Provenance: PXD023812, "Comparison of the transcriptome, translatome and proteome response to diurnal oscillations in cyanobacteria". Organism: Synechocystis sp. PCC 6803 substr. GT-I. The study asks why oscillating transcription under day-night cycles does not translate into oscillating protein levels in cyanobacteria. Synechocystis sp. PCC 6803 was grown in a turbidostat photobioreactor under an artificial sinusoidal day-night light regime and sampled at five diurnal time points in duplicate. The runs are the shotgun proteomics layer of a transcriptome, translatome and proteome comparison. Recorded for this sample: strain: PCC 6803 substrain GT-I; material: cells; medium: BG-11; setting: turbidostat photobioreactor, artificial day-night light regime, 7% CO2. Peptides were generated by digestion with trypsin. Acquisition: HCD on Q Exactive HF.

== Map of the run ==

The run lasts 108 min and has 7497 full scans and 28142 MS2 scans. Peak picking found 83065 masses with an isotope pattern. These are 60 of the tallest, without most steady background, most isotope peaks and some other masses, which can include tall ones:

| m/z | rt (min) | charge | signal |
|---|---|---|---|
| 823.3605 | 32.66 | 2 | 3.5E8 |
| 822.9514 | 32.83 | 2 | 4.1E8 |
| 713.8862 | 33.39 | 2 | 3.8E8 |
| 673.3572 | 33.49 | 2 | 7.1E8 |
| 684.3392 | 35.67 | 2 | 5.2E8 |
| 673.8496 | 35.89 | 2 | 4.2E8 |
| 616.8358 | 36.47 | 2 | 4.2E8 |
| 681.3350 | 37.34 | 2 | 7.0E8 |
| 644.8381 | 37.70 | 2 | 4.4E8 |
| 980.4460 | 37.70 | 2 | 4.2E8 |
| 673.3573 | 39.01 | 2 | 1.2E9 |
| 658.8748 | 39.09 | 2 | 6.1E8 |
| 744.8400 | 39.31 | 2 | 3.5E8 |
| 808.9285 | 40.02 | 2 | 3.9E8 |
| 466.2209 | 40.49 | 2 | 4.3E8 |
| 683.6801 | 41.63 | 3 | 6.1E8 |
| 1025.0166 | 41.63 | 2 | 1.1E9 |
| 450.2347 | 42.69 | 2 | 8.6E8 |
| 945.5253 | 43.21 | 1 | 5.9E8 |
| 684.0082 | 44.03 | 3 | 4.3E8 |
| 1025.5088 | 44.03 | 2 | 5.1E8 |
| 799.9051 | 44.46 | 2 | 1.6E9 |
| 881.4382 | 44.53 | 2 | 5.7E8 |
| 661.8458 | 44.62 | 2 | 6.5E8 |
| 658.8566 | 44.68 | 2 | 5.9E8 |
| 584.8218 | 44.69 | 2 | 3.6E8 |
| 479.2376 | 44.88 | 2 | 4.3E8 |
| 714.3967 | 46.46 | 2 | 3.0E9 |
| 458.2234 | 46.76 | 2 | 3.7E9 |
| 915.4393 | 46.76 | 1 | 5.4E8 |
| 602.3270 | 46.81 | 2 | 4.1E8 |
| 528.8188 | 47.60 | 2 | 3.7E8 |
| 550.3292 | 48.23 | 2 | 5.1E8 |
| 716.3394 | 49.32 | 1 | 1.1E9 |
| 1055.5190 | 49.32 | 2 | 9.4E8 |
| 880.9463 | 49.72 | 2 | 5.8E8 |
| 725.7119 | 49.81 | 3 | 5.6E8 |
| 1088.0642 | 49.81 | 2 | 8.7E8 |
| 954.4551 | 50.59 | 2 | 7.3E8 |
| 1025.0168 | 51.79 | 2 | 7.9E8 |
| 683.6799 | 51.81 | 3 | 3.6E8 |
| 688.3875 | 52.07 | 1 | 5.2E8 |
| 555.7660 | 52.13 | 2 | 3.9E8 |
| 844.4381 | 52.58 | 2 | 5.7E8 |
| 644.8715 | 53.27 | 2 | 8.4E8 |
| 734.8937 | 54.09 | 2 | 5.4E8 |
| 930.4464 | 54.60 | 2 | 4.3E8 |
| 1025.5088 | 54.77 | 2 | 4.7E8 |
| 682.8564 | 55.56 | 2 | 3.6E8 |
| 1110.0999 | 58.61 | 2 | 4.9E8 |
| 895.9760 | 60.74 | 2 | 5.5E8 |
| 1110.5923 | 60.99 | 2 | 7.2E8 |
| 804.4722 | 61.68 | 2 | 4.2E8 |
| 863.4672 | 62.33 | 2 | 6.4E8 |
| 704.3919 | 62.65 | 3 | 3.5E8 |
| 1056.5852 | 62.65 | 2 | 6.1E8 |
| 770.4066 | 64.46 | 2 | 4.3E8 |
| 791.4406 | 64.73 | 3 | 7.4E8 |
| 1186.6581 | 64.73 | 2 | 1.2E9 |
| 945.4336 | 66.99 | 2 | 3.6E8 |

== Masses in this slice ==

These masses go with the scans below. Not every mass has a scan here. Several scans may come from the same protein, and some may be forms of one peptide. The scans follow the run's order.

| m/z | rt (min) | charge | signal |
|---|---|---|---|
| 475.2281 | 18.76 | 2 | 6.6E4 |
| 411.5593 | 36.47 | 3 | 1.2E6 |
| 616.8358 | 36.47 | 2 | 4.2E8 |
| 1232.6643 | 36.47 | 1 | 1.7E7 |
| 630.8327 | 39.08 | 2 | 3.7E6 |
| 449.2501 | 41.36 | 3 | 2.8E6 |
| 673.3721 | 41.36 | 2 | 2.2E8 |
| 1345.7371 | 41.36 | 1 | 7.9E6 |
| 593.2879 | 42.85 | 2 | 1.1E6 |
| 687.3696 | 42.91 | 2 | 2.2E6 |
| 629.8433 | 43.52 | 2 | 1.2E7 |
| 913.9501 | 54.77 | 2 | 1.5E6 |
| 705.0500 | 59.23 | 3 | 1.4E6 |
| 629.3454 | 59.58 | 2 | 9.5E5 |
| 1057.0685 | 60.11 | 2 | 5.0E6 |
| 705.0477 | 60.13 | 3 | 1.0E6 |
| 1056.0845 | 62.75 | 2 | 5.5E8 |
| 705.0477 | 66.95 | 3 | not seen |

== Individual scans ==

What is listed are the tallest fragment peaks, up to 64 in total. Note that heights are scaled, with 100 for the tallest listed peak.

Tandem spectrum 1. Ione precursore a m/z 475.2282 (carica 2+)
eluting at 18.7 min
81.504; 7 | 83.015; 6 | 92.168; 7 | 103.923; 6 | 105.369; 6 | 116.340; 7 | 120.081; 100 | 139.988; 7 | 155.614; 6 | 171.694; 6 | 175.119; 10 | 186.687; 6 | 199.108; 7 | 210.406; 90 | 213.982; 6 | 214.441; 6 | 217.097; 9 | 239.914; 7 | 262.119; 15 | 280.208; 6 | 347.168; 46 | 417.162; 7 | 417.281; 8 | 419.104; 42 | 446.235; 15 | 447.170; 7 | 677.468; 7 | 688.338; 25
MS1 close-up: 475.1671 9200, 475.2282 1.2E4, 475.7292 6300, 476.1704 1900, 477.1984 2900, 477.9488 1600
Ranking:
1. FNNQVGDR | 99%
Protein: Phycobilisome 32.1 kDa linker polypeptide, phycocyanin-associated, rod 1 (cpcC1, P73203)
Ions assigned: imm(F) (120.081); y3+ (347.168); y6+ (688.338); b2+ (262.119); y4+ (446.235); y1+ (175.119)

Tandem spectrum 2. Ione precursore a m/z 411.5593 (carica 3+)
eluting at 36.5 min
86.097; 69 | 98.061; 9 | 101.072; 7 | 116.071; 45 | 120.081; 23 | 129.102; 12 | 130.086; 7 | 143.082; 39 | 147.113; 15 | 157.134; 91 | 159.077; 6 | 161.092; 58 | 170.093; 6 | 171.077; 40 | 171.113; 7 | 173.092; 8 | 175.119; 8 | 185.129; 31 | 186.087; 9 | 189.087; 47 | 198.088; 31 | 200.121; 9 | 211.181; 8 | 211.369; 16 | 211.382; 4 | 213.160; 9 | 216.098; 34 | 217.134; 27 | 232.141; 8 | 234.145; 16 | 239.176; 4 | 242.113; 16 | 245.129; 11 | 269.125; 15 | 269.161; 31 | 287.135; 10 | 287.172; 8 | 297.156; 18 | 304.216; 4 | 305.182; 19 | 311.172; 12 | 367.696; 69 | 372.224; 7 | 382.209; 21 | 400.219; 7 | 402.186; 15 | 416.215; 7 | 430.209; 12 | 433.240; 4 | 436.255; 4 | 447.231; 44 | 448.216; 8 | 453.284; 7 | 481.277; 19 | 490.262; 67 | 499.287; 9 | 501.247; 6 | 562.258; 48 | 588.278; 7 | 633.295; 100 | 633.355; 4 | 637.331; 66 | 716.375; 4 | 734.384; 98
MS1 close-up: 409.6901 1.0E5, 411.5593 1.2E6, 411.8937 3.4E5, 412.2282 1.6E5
Ranking:
1. ALGGTVPFGQASK | 99%
Protein: Phycobilisome 32.1 kDa linker polypeptide, phycocyanin-associated, rod 1 (cpcC1, P73203)
Ions assigned: y7+ (734.384); a2+ (157.134); imm(L/I) (86.097); y7++ (367.696); y5+ (490.262); y6+ (637.331); internal-GGT (216.098); internal-GGT-H2O (198.088); b2+ (185.129); internal-PF-CO (217.134); imm(F) (120.081); b5-H2O+ (382.209); y3+ (305.182); b6-H2O+ (481.277); y2+ (234.145); internal-QAS-H2O (269.125); y1+ (147.113); internal-PFGQ (430.209); y1-H2O+ (129.102); internal-PF (245.129); internal-QAS (287.135); internal-GQ (186.087); b6+ (499.287); y3-H2O+ (287.172); internal-PFGQAS (588.278); a5+ (372.224); imm(Q) (101.072); internal-LG (171.113); b5+ (400.219); y4-NH3+ (416.215); y1-NH3+ (130.086); internal-GT (159.077); internal-PFGQA (501.247); y7-H2O+ (716.375); y4+ (433.240)

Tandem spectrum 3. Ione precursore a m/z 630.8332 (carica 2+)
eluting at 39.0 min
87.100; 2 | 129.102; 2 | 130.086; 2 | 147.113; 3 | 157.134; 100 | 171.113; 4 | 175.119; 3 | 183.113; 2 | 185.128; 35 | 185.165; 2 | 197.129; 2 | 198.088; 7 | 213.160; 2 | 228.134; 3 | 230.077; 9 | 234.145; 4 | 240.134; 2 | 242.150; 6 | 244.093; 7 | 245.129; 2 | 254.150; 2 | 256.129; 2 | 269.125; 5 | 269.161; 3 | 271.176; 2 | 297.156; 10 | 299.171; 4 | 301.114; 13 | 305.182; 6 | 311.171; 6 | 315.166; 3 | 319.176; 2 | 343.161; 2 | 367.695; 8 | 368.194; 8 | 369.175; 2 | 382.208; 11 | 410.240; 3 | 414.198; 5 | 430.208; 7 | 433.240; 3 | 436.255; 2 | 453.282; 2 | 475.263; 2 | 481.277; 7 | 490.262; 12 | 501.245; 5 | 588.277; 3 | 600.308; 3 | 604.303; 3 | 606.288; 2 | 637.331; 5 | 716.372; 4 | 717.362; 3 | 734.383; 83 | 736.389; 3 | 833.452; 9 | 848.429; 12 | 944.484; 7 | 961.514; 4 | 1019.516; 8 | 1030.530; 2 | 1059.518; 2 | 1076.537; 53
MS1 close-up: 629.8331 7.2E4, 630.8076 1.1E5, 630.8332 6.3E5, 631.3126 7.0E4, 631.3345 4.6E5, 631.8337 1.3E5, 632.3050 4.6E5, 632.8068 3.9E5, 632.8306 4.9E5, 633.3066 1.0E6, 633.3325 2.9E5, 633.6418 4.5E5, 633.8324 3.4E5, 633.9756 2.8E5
Compared with scan 2, this peptide measures about 28.00 Da heavier. Shared peaks include that scan's y1+, y2+, y3+, y4+, y5+, y6+, y7+ and y7++.
Ranking:
1. ALGGT[Formyl]VPFGQASK | 90%
Protein: Phycobilisome 32.1 kDa linker polypeptide, phycocyanin-associated, rod 1 (cpcC1, P73203)
Ions assigned: a2+ (157.134); y7+ (734.383); y11+ (1076.537); b2+ (185.128); y5+ (490.262); y8+ (833.452); y10+ (1019.516); y7++ (367.695); y9-H2O+ (944.484); internal-GGT[Formyl] (244.093); internal-PFGQ (430.208); b3+ (242.150); y3+ (305.182); internal-PFGQA (501.245); y6+ (637.331); y2+ (234.145); y7-H2O+ (716.372); internal-LG (171.113); b4+ (299.171); y4+ (433.240); y1+ (147.113); internal-LGG (228.134); y7-NH3+ (717.362); internal-PFGQAS (588.277); internal-GGT[Formyl]V (343.161); y1-H2O+ (129.102); internal-VP (197.129); y11-NH3+ (1059.518); internal-PF (245.129); a4+ (271.176); y1-NH3+ (130.086)

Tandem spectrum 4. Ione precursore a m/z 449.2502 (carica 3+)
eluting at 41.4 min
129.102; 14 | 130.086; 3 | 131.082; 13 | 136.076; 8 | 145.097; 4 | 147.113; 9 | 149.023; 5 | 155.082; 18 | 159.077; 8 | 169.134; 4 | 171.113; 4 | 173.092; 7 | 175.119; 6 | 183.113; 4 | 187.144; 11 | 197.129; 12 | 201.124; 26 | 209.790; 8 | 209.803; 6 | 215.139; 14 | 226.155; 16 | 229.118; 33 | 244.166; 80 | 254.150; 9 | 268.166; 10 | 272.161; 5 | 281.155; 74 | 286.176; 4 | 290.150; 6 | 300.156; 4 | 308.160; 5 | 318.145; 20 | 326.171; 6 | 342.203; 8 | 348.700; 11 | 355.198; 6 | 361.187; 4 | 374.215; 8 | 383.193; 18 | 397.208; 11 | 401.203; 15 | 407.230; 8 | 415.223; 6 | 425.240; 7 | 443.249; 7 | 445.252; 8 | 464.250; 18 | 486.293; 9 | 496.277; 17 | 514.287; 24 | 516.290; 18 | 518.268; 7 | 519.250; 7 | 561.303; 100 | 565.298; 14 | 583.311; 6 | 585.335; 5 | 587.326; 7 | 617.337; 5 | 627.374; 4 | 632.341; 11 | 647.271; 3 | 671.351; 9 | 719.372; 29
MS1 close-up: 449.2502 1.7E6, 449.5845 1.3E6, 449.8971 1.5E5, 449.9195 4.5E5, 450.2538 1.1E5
Ranking:
1. VEITAISAPGYPK | 99%
Protein: Phycobilisome 32.1 kDa linker polypeptide, phycocyanin-associated, rod 1 (cpcC1, P73203)
Ions assigned: y5+ (561.303); y2+ (244.166); y5++ (281.155); b2+ (229.118); y7+ (719.372); a2+ (201.124); b5+ (514.287); internal-PGY (318.145); y4+ (464.250); internal-PG (155.082); b5-H2O+ (496.277); y2-H2O+ (226.155); y1-H2O+ (129.102); internal-IT (215.139); internal-SA-CO (131.082); internal-IT-H2O (197.129); internal-IT-CO (187.144); y6+ (632.341); internal-ITA-H2O (268.166); internal-AIS-H2O (254.150); y1+ (147.113); a5+ (486.293); y3+ (407.230); internal-SA (159.077); b3+ (342.203); imm(Y) (136.076); internal-TA (173.092); b4-H2O+ (425.240); b4+ (443.249); internal-AIS (272.161); y6-NH3++ (308.160); internal-ITA (286.176); b6+ (627.374); internal-TA-CO (145.097); y1-NH3+ (130.086)

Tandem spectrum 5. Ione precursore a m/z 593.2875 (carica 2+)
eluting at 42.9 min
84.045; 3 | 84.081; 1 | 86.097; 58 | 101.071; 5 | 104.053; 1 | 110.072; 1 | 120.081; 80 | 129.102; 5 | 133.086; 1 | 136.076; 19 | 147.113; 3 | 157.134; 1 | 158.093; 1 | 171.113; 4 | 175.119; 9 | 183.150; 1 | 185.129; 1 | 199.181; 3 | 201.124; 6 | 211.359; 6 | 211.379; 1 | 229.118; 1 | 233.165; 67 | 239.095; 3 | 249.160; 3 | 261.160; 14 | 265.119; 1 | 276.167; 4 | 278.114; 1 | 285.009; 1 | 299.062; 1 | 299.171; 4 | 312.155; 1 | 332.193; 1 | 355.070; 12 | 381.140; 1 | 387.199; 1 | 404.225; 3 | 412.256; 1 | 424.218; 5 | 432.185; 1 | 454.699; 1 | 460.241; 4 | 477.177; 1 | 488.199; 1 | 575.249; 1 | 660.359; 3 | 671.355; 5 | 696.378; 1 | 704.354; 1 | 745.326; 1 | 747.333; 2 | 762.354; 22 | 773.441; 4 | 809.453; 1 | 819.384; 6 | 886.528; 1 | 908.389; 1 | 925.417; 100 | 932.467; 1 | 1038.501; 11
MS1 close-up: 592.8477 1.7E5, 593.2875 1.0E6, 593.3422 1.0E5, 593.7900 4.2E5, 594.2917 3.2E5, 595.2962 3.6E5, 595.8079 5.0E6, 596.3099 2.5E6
Ranking:
1. FLYN[Ammonia-loss]NFQTR | 35%
2. FLYNN[Ammonia-loss]FQTR | 35%
3. another sequence or form | 30%
The fragments leave the site open.
Protein: Phycobilisome 32.1 kDa linker polypeptide, phycocyanin-associated, rod 1 (cpcC1, P73203), if the peptide is right
Ions assigned, assuming the first: y7+ (925.417); imm(F) (120.081); a2+ (233.165); imm(L/I) (86.097); y6+ (762.354); imm(Y) (136.076); b2+ (261.160); y8+ (1038.501); y1+ (175.119); imm(Q) (101.071); y2+ (276.167); y3+ (404.225); imm(Q-NH3) (84.045); y7-NH3++ (454.699); y6-NH3+ (745.326); y1-NH3+ (158.093); y7-NH3+ (908.389); y3-NH3+ (387.199)

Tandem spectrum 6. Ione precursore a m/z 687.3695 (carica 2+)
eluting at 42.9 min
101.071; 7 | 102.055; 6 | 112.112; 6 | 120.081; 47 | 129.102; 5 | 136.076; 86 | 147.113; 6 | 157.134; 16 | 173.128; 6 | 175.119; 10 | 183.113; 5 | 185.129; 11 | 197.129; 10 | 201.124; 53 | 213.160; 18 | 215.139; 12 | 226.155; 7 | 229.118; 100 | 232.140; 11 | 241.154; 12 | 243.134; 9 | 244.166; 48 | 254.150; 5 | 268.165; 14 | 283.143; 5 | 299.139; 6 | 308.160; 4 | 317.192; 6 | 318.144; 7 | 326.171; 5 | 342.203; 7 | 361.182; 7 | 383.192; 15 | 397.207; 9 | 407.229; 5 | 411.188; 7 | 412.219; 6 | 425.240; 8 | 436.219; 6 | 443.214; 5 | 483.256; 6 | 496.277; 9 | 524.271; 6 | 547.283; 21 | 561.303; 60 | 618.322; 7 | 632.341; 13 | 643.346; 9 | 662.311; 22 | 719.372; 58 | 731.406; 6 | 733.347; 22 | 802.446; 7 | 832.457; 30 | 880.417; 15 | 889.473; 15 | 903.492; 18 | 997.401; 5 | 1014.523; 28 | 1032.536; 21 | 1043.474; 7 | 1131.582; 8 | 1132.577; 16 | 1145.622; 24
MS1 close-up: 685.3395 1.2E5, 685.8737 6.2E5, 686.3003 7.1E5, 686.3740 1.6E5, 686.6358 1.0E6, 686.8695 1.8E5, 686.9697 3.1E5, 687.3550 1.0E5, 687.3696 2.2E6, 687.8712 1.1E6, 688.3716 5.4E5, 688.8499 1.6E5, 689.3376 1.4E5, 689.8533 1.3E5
Compared with scan 4, this peptide measures about 28.00 Da heavier. The peaks in common include that scan's b2+, b3+, y1+, y2+, y3+, y5+, y6+ and y7+.
Ranking:
1. VEIT[Formyl]AISAPGYPK | 90%
Protein: Phycobilisome 32.1 kDa linker polypeptide, phycocyanin-associated, rod 1 (cpcC1, P73203)
Ions assigned: b2+ (229.118); imm(Y) (136.076); y5+ (561.303); y7+ (719.372); a2+ (201.124); y2+ (244.166); y8+ (832.457); y10-H2O+ (1014.523); y11+ (1145.622); y10+ (1032.536); y9+ (903.492); internal-AI-CO (157.134); y6+ (632.341); internal-EI-CO (215.139); internal-AI (185.129); internal-EI (243.134); y2-H2O+ (226.155); internal-PGY (318.144); b3+ (342.203); imm(E) (102.055); y1+ (147.113); b5-H2O+ (524.271); y1-H2O+ (129.102); internal-EIT[Formyl]A (443.214); y3+ (407.229); y6-NH3++ (308.160)

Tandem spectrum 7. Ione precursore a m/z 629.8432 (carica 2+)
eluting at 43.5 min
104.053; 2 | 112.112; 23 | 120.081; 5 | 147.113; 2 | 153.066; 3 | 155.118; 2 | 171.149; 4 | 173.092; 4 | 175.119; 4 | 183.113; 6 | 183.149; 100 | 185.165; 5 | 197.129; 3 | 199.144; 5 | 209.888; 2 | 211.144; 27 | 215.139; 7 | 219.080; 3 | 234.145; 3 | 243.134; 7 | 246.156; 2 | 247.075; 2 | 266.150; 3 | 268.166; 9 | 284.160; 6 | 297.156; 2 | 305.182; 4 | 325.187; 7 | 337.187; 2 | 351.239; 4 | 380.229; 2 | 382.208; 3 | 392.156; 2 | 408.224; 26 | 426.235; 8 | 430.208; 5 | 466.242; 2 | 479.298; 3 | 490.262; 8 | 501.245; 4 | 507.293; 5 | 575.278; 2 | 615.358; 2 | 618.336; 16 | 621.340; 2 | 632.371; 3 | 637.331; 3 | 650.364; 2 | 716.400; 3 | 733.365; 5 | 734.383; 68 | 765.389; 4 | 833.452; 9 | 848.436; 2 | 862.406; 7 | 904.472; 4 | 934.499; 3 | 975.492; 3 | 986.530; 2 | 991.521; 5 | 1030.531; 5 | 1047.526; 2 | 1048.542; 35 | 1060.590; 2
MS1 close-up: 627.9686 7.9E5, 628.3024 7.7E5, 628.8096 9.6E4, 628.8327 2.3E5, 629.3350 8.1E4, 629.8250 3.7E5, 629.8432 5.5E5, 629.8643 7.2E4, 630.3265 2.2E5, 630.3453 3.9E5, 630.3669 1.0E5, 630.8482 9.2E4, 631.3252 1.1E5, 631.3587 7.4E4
Relative to scan 2, this peptide measures about 26.02 Da heavier. Recurring here: scan 2's y1+, y2+, y3+, y5+, y6+ and y7+. Moved by the same mass: that scan's b2+ to 211.144, b5+ to 426.235.
Ranking:
1. [Delta:H(2)C(2)]-ALGGTVPFGQASK | 80%
2. another sequence or form | 20%
Protein: Phycobilisome 32.1 kDa linker polypeptide, phycocyanin-associated, rod 1 (cpcC1, P73203), if the peptide is right
Ions assigned: a2+ (183.149); y7+ (734.383); y11+ (1048.542); b2+ (211.144); b5-H2O+ (408.224); y8+ (833.452); b3+ (268.166); y5+ (490.262); b5+ (426.235); b4+ (325.187); b6-H2O+ (507.293); internal-PFGQ (430.208); imm(F) (120.081); y10+ (991.521); y11-H2O+ (1030.531); internal-PFGQA (501.245); y3+ (305.182); y2+ (234.145); y9+ (934.499); internal-VP (197.129); y6+ (637.331); y1+ (147.113)

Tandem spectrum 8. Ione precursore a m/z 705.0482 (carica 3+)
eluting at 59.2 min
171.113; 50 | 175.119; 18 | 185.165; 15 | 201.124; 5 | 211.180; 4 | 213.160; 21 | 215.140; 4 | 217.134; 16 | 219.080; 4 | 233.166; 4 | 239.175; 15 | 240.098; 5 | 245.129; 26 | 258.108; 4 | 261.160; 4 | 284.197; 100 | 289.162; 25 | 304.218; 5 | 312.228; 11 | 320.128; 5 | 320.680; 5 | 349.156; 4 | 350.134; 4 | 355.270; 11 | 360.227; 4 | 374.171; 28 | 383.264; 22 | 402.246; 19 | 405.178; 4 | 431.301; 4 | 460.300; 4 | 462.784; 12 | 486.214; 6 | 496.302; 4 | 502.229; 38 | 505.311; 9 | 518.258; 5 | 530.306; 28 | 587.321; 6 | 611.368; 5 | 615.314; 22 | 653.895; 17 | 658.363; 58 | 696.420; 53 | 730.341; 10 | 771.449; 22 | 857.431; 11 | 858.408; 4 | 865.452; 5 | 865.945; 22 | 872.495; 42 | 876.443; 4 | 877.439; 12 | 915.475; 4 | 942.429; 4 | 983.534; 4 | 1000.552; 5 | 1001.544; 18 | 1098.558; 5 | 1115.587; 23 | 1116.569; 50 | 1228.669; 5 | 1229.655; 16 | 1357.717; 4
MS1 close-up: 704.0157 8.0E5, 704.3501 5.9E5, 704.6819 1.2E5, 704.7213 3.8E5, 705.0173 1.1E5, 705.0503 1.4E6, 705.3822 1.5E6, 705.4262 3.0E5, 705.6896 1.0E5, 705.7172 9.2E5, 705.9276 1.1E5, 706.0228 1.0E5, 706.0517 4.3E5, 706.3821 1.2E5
Ranking:
1. AVIVPFEQLN[Deamidated]Q[Deamidated]TLQQINR | 65%
2. AVIVPFEQ[Deamidated]LN[Deamidated]QTLQQINR | 25%
3. AVIVPFEQ[Deamidated]LNQ[Deamidated]TLQQINR | 10%
The fragments leave the site open.
Protein: Phycobilisome 32.1 kDa linker polypeptide, phycocyanin-associated, rod 1 (cpcC1, P73203)
Ions assigned, assuming the first: b3+ (284.197); y5+ (658.363); b2+ (171.113); y9+ (1116.569); y7+ (872.495); internal-PFEQ (502.229); y4+ (530.306); internal-PFE (374.171); internal-PF (245.129); y2+ (289.162); y6+ (771.449); y14++ (865.945); internal-PFEQL (615.314); b4+ (383.264); internal-VI (213.160); y3+ (402.246); y1+ (175.119); y8+ (1001.544); y10+ (1229.655); internal-PF-CO (217.134); internal-VI-CO (185.165); y14-NH3++ (857.431); a4+ (355.270); internal-VIV (312.228); internal-PFEQLN[Deamidated] (730.341); y9-H2O+ (1098.558); internal-FEQL (518.258); internal-EQ-H2O (240.098); internal-EQ (258.108); y11+ (1357.717); internal-FEQ (405.178); internal-TL (215.140); y15++ (915.475); y8-H2O+ (983.534)

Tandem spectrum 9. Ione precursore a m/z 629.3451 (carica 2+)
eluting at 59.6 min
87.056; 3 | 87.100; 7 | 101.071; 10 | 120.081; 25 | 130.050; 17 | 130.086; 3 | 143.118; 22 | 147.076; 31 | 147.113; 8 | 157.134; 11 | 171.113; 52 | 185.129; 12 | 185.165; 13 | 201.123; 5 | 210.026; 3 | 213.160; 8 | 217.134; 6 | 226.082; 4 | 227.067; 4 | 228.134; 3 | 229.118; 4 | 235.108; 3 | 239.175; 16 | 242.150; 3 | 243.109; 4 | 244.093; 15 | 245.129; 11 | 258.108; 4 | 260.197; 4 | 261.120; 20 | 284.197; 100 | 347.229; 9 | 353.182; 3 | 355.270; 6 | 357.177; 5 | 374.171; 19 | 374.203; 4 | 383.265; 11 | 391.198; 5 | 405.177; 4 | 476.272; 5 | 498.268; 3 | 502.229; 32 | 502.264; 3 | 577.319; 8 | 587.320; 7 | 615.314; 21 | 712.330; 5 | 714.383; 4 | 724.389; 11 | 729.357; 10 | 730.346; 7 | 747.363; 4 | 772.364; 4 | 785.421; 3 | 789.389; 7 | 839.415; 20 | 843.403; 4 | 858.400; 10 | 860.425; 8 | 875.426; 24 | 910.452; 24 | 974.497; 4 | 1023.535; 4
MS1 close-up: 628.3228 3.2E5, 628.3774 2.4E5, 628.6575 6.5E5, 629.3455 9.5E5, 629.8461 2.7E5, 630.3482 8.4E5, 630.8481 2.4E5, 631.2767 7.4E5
Ranking:
1. AVIVPFEQLNQ | 99%
Protein: Phycobilisome 32.1 kDa linker polypeptide, phycocyanin-associated, rod 1 (cpcC1, P73203)
Ions assigned: b3+ (284.197); b2+ (171.113); internal-PFEQ (502.229); y1+ (147.076); imm(F) (120.081); y7+ (875.426); a2+ (143.118); internal-PFEQL (615.314); y2+ (261.120); internal-PFE (374.171); y1-NH3+ (130.050); y2-NH3+ (244.093); internal-VI-CO (185.165); internal-PF (245.129); b4+ (383.265); internal-PFEQLN (729.357); imm(Q) (101.071); y7-NH3+ (858.400); internal-VI (213.160); a4+ (355.270); internal-PF-CO (217.134); y3-NH3+ (357.177); y2-H2O+ (243.109); internal-EQ (258.108); y8+ (974.497); y3+ (374.203); internal-FEQ (405.177); internal-QL (242.150); y4+ (502.264); internal-LN (228.134); imm(N) (87.056)

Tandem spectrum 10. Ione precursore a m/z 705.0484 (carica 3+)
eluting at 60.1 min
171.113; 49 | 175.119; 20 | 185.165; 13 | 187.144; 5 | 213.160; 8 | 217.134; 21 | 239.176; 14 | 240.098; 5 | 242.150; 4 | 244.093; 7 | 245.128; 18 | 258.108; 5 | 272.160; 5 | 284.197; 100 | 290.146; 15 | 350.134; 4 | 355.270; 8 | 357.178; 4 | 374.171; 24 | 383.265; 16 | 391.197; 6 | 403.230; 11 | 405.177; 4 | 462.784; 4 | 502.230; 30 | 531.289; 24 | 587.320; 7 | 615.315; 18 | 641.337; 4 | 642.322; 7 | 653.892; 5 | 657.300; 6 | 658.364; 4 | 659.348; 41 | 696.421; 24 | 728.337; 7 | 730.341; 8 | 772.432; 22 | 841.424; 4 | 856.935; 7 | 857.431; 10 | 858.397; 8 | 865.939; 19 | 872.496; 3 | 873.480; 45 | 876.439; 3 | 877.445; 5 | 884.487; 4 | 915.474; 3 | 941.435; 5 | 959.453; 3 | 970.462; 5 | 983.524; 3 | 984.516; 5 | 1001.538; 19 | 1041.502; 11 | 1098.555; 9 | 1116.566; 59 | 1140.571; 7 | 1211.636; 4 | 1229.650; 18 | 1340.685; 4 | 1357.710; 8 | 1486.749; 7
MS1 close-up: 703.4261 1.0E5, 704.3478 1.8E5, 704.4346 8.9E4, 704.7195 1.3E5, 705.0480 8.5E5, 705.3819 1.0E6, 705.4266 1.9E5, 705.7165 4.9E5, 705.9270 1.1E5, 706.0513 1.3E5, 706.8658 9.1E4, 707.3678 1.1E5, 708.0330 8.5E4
Against scan 9, this peptide measures about 855.45 Da heavier. Shared peaks include scan 9's b2+, b3+ and b4+. Shifted by that mass: scan 9's y2+ to 1116.566 (y9+ here), y3+ to 1229.650 (y10+ here), y4+ to 1357.710 (y11+ here).
Ranking:
1. AVIVPFEQLN[Deamidated]QTLQQIN[Deamidated]R | 99%
Protein: Phycobilisome 32.1 kDa linker polypeptide, phycocyanin-associated, rod 1 (cpcC1, P73203)
Ions assigned: b3+ (284.197); y9+ (1116.566); b2+ (171.113); y7+ (873.480); y5+ (659.348); internal-PFEQ (502.230); internal-PFE (374.171); y4+ (531.289); y6+ (772.432); internal-PF-CO (217.134); y1+ (175.119); y14++ (865.939); y8+ (1001.538); internal-PF (245.128); internal-PFEQL (615.315); y10+ (1229.650); b4+ (383.265); y2+ (290.146); internal-VI-CO (185.165); y3+ (403.230); y14-NH3++ (857.431); y9-H2O+ (1098.555); y11+ (1357.710); internal-PFEQLN[Deamidated] (730.341); internal-VI (213.160); a4+ (355.270); y12+ (1486.749); y14-H2O++ (856.935); y5-NH3+ (642.322); internal-N[Deamidated]Q (244.093); y8-NH3+ (984.516); internal-EQ (258.108); internal-EQ-H2O (240.098); internal-FEQ (405.177); b8+ (884.487); y10-H2O+ (1211.636); y11-NH3+ (1340.685); internal-QLN[Deamidated] (357.178); internal-QL (242.150); y8-H2O+ (983.524); y15++ (915.474)

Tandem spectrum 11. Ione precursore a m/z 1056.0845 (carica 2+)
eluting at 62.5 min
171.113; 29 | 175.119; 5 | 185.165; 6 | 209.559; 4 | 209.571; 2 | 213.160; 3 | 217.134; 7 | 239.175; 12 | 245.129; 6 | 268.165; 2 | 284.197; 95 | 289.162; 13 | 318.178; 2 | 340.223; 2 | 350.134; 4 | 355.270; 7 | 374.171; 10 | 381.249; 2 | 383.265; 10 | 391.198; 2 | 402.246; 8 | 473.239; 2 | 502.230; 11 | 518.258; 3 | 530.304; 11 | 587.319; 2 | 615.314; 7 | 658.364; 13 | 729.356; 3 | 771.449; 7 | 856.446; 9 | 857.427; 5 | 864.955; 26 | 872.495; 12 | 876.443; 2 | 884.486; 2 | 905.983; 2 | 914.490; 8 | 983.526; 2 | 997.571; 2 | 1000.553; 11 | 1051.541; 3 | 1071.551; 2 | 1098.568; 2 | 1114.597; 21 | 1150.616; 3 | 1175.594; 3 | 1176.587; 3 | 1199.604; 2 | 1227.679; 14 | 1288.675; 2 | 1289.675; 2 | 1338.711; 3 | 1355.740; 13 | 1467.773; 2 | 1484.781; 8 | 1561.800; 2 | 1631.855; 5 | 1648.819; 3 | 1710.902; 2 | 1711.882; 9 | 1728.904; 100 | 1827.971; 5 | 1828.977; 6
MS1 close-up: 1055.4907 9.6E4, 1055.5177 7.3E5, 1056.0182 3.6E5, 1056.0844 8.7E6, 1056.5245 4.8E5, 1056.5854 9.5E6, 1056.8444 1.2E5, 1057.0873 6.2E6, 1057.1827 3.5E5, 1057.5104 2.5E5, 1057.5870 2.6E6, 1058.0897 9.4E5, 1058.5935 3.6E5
Compared with scan 10, this peptide measures about 1.97 Da lighter. The peaks in common include that scan's b2+, b3+, b4+, b8+ and y1+. Shifted by that mass, divided by the ion's charge: that scan's y9+ to 1114.597, y10+ to 1227.679, y11+ to 1355.740, y12+ to 1484.781, y14++ to 864.955.
Ranking:
1. AVIVPFEQLNQTLQQINR | 99%
Protein: Phycobilisome 32.1 kDa linker polypeptide, phycocyanin-associated, rod 1 (cpcC1, P73203)
Ions assigned: y14+ (1728.904); b3+ (284.197); b2+ (171.113); y14++ (864.955); y9+ (1114.597); y10+ (1227.679); y11+ (1355.740); y2+ (289.162); y5+ (658.364); y7+ (872.495); internal-PFEQ (502.230); y4+ (530.304); y8+ (1000.553); b4+ (383.265); internal-PFE (374.171); y14-NH3+ (1711.882); y14-NH3++ (856.446); y3+ (402.246); y12+ (1484.781); y15++ (914.490); y6+ (771.449); a4+ (355.270); internal-PF-CO (217.134); internal-PFEQL (615.314); internal-VI-CO (185.165); internal-PF (245.129); y15+ isotope (1828.977); y13+ (1631.855); y1+ (175.119); y15+ (1827.971); internal-VI (213.160); internal-PFEQLN (729.356); y11-NH3+ (1338.711); y15-NH3++ (905.983); y8-NH3+ (983.526); b9+ (997.571); internal-VPFE (473.239); b8+ (884.486); y14-H2O+ (1710.902)
Probable co-eluting peptide: GEYLSGSQLDALSATVAEGNK/2 at m/z 1055.52, with y3+ (318.178); b3+ (350.134); y5+ (518.258); y9+ (876.443); y12+ (1175.594); y13+ (1288.675)

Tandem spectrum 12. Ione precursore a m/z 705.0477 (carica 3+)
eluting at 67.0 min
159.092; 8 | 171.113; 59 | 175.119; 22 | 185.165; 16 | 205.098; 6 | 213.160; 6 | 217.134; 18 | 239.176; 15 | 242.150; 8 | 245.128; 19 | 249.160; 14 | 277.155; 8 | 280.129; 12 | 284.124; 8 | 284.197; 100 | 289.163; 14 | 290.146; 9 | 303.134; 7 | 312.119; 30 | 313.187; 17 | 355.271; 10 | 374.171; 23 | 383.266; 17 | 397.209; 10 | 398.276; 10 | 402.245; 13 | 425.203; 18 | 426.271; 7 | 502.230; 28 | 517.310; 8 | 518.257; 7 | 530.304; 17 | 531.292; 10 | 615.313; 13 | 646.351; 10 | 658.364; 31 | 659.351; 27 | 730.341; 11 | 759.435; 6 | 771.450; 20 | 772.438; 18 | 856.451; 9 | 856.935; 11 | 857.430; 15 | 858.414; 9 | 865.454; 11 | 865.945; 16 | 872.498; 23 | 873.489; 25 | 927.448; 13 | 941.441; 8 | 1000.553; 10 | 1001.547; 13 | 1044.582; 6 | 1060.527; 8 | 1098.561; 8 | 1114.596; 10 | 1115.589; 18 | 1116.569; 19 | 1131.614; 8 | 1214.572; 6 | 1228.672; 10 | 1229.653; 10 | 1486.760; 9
Ranking:
1. AVIVPFEQLN[Deamidated]Q[Deamidated]TLQQINR | 45%
2. AVIVPFEQ[Deamidated]LN[Deamidated]QTLQQINR | 25%
3. AVIVPFEQ[Deamidated]LNQ[Deamidated]TLQQINR | 5%
4. AVIVPFEQLN[Deamidated]QTLQ[Deamidated]QINR | 5%
The fragments leave the site open.
Protein: Phycobilisome 32.1 kDa linker polypeptide, phycocyanin-associated, rod 1 (cpcC1, P73203)
Ions assigned, assuming the first: b3+ (284.197); b2+ (171.113); y5+ (658.364); internal-PFEQ (502.230); y7+ (872.498); internal-PFE (374.171); y1+ (175.119); y6+ (771.450); internal-PF (245.128); y9+ (1116.569); internal-PF-CO (217.134); y4+ (530.304); b4+ (383.266); y14++ (865.945); internal-VI-CO (185.165); y14-NH3++ (857.430); y2+ (289.163); y8+ (1001.547); internal-PFEQL (615.313); y3+ (402.245); y14-H2O++ (856.935); internal-PFEQLN[Deamidated] (730.341); y10+ (1229.653); a4+ (355.271); y12+ (1486.760); internal-QL (242.150); y9-H2O+ (1098.561); internal-VI (213.160)

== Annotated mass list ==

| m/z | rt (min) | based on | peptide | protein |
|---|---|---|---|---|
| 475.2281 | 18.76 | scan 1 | FNNQVGDR | cpcC1 |
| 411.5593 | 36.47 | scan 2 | ALGGTVPFGQASK | cpcC1 |
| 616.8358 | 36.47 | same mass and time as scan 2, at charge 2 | ALGGTVPFGQASK | cpcC1 |
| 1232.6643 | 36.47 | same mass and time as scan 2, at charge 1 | ALGGTVPFGQASK | cpcC1 |
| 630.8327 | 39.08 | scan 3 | ALGGT[Formyl]VPFGQASK | cpcC1 |
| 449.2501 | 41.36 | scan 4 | VEITAISAPGYPK | cpcC1 |
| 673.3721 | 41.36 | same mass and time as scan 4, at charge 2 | VEITAISAPGYPK | cpcC1 |
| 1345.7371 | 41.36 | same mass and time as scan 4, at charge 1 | VEITAISAPGYPK | cpcC1 |
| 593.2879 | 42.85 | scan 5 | FLYN[Ammonia-loss]NFQTR (only a guess) | cpcC1, if the peptide is right |
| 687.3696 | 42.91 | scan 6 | VEIT[Formyl]AISAPGYPK | cpcC1 |
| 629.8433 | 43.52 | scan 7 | [Delta:H(2)C(2)]-ALGGTVPFGQASK (uncertain) | cpcC1, if the peptide is right |
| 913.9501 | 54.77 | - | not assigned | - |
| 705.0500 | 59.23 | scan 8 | AVIVPFEQLN[Deamidated]Q[Deamidated]TLQQINR (site uncertain) | cpcC1 |
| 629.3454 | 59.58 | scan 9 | AVIVPFEQLNQ | cpcC1 |
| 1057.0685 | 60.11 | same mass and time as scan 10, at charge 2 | AVIVPFEQLN[Deamidated]QTLQQIN[Deamidated]R | cpcC1 |
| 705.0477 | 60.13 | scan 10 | AVIVPFEQLN[Deamidated]QTLQQIN[Deamidated]R | cpcC1 |
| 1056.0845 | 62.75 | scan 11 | AVIVPFEQLNQTLQQINR | cpcC1 |
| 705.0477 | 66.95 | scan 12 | AVIVPFEQLN[Deamidated]Q[Deamidated]TLQQINR (site uncertain) | cpcC1 |

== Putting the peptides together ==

- Scans 1, 2, 3, 4, 6, 8, 9, 10, 11 and 12: 5 peptides of Phycobilisome 32.1 kDa linker polypeptide, phycocyanin-associated, rod 1 (cpcC1, P73203). These scans cover residues 153-160, 225-237, 241-253 and 260-277 of its 291 residues. Scans 5 and 7 may belong here too.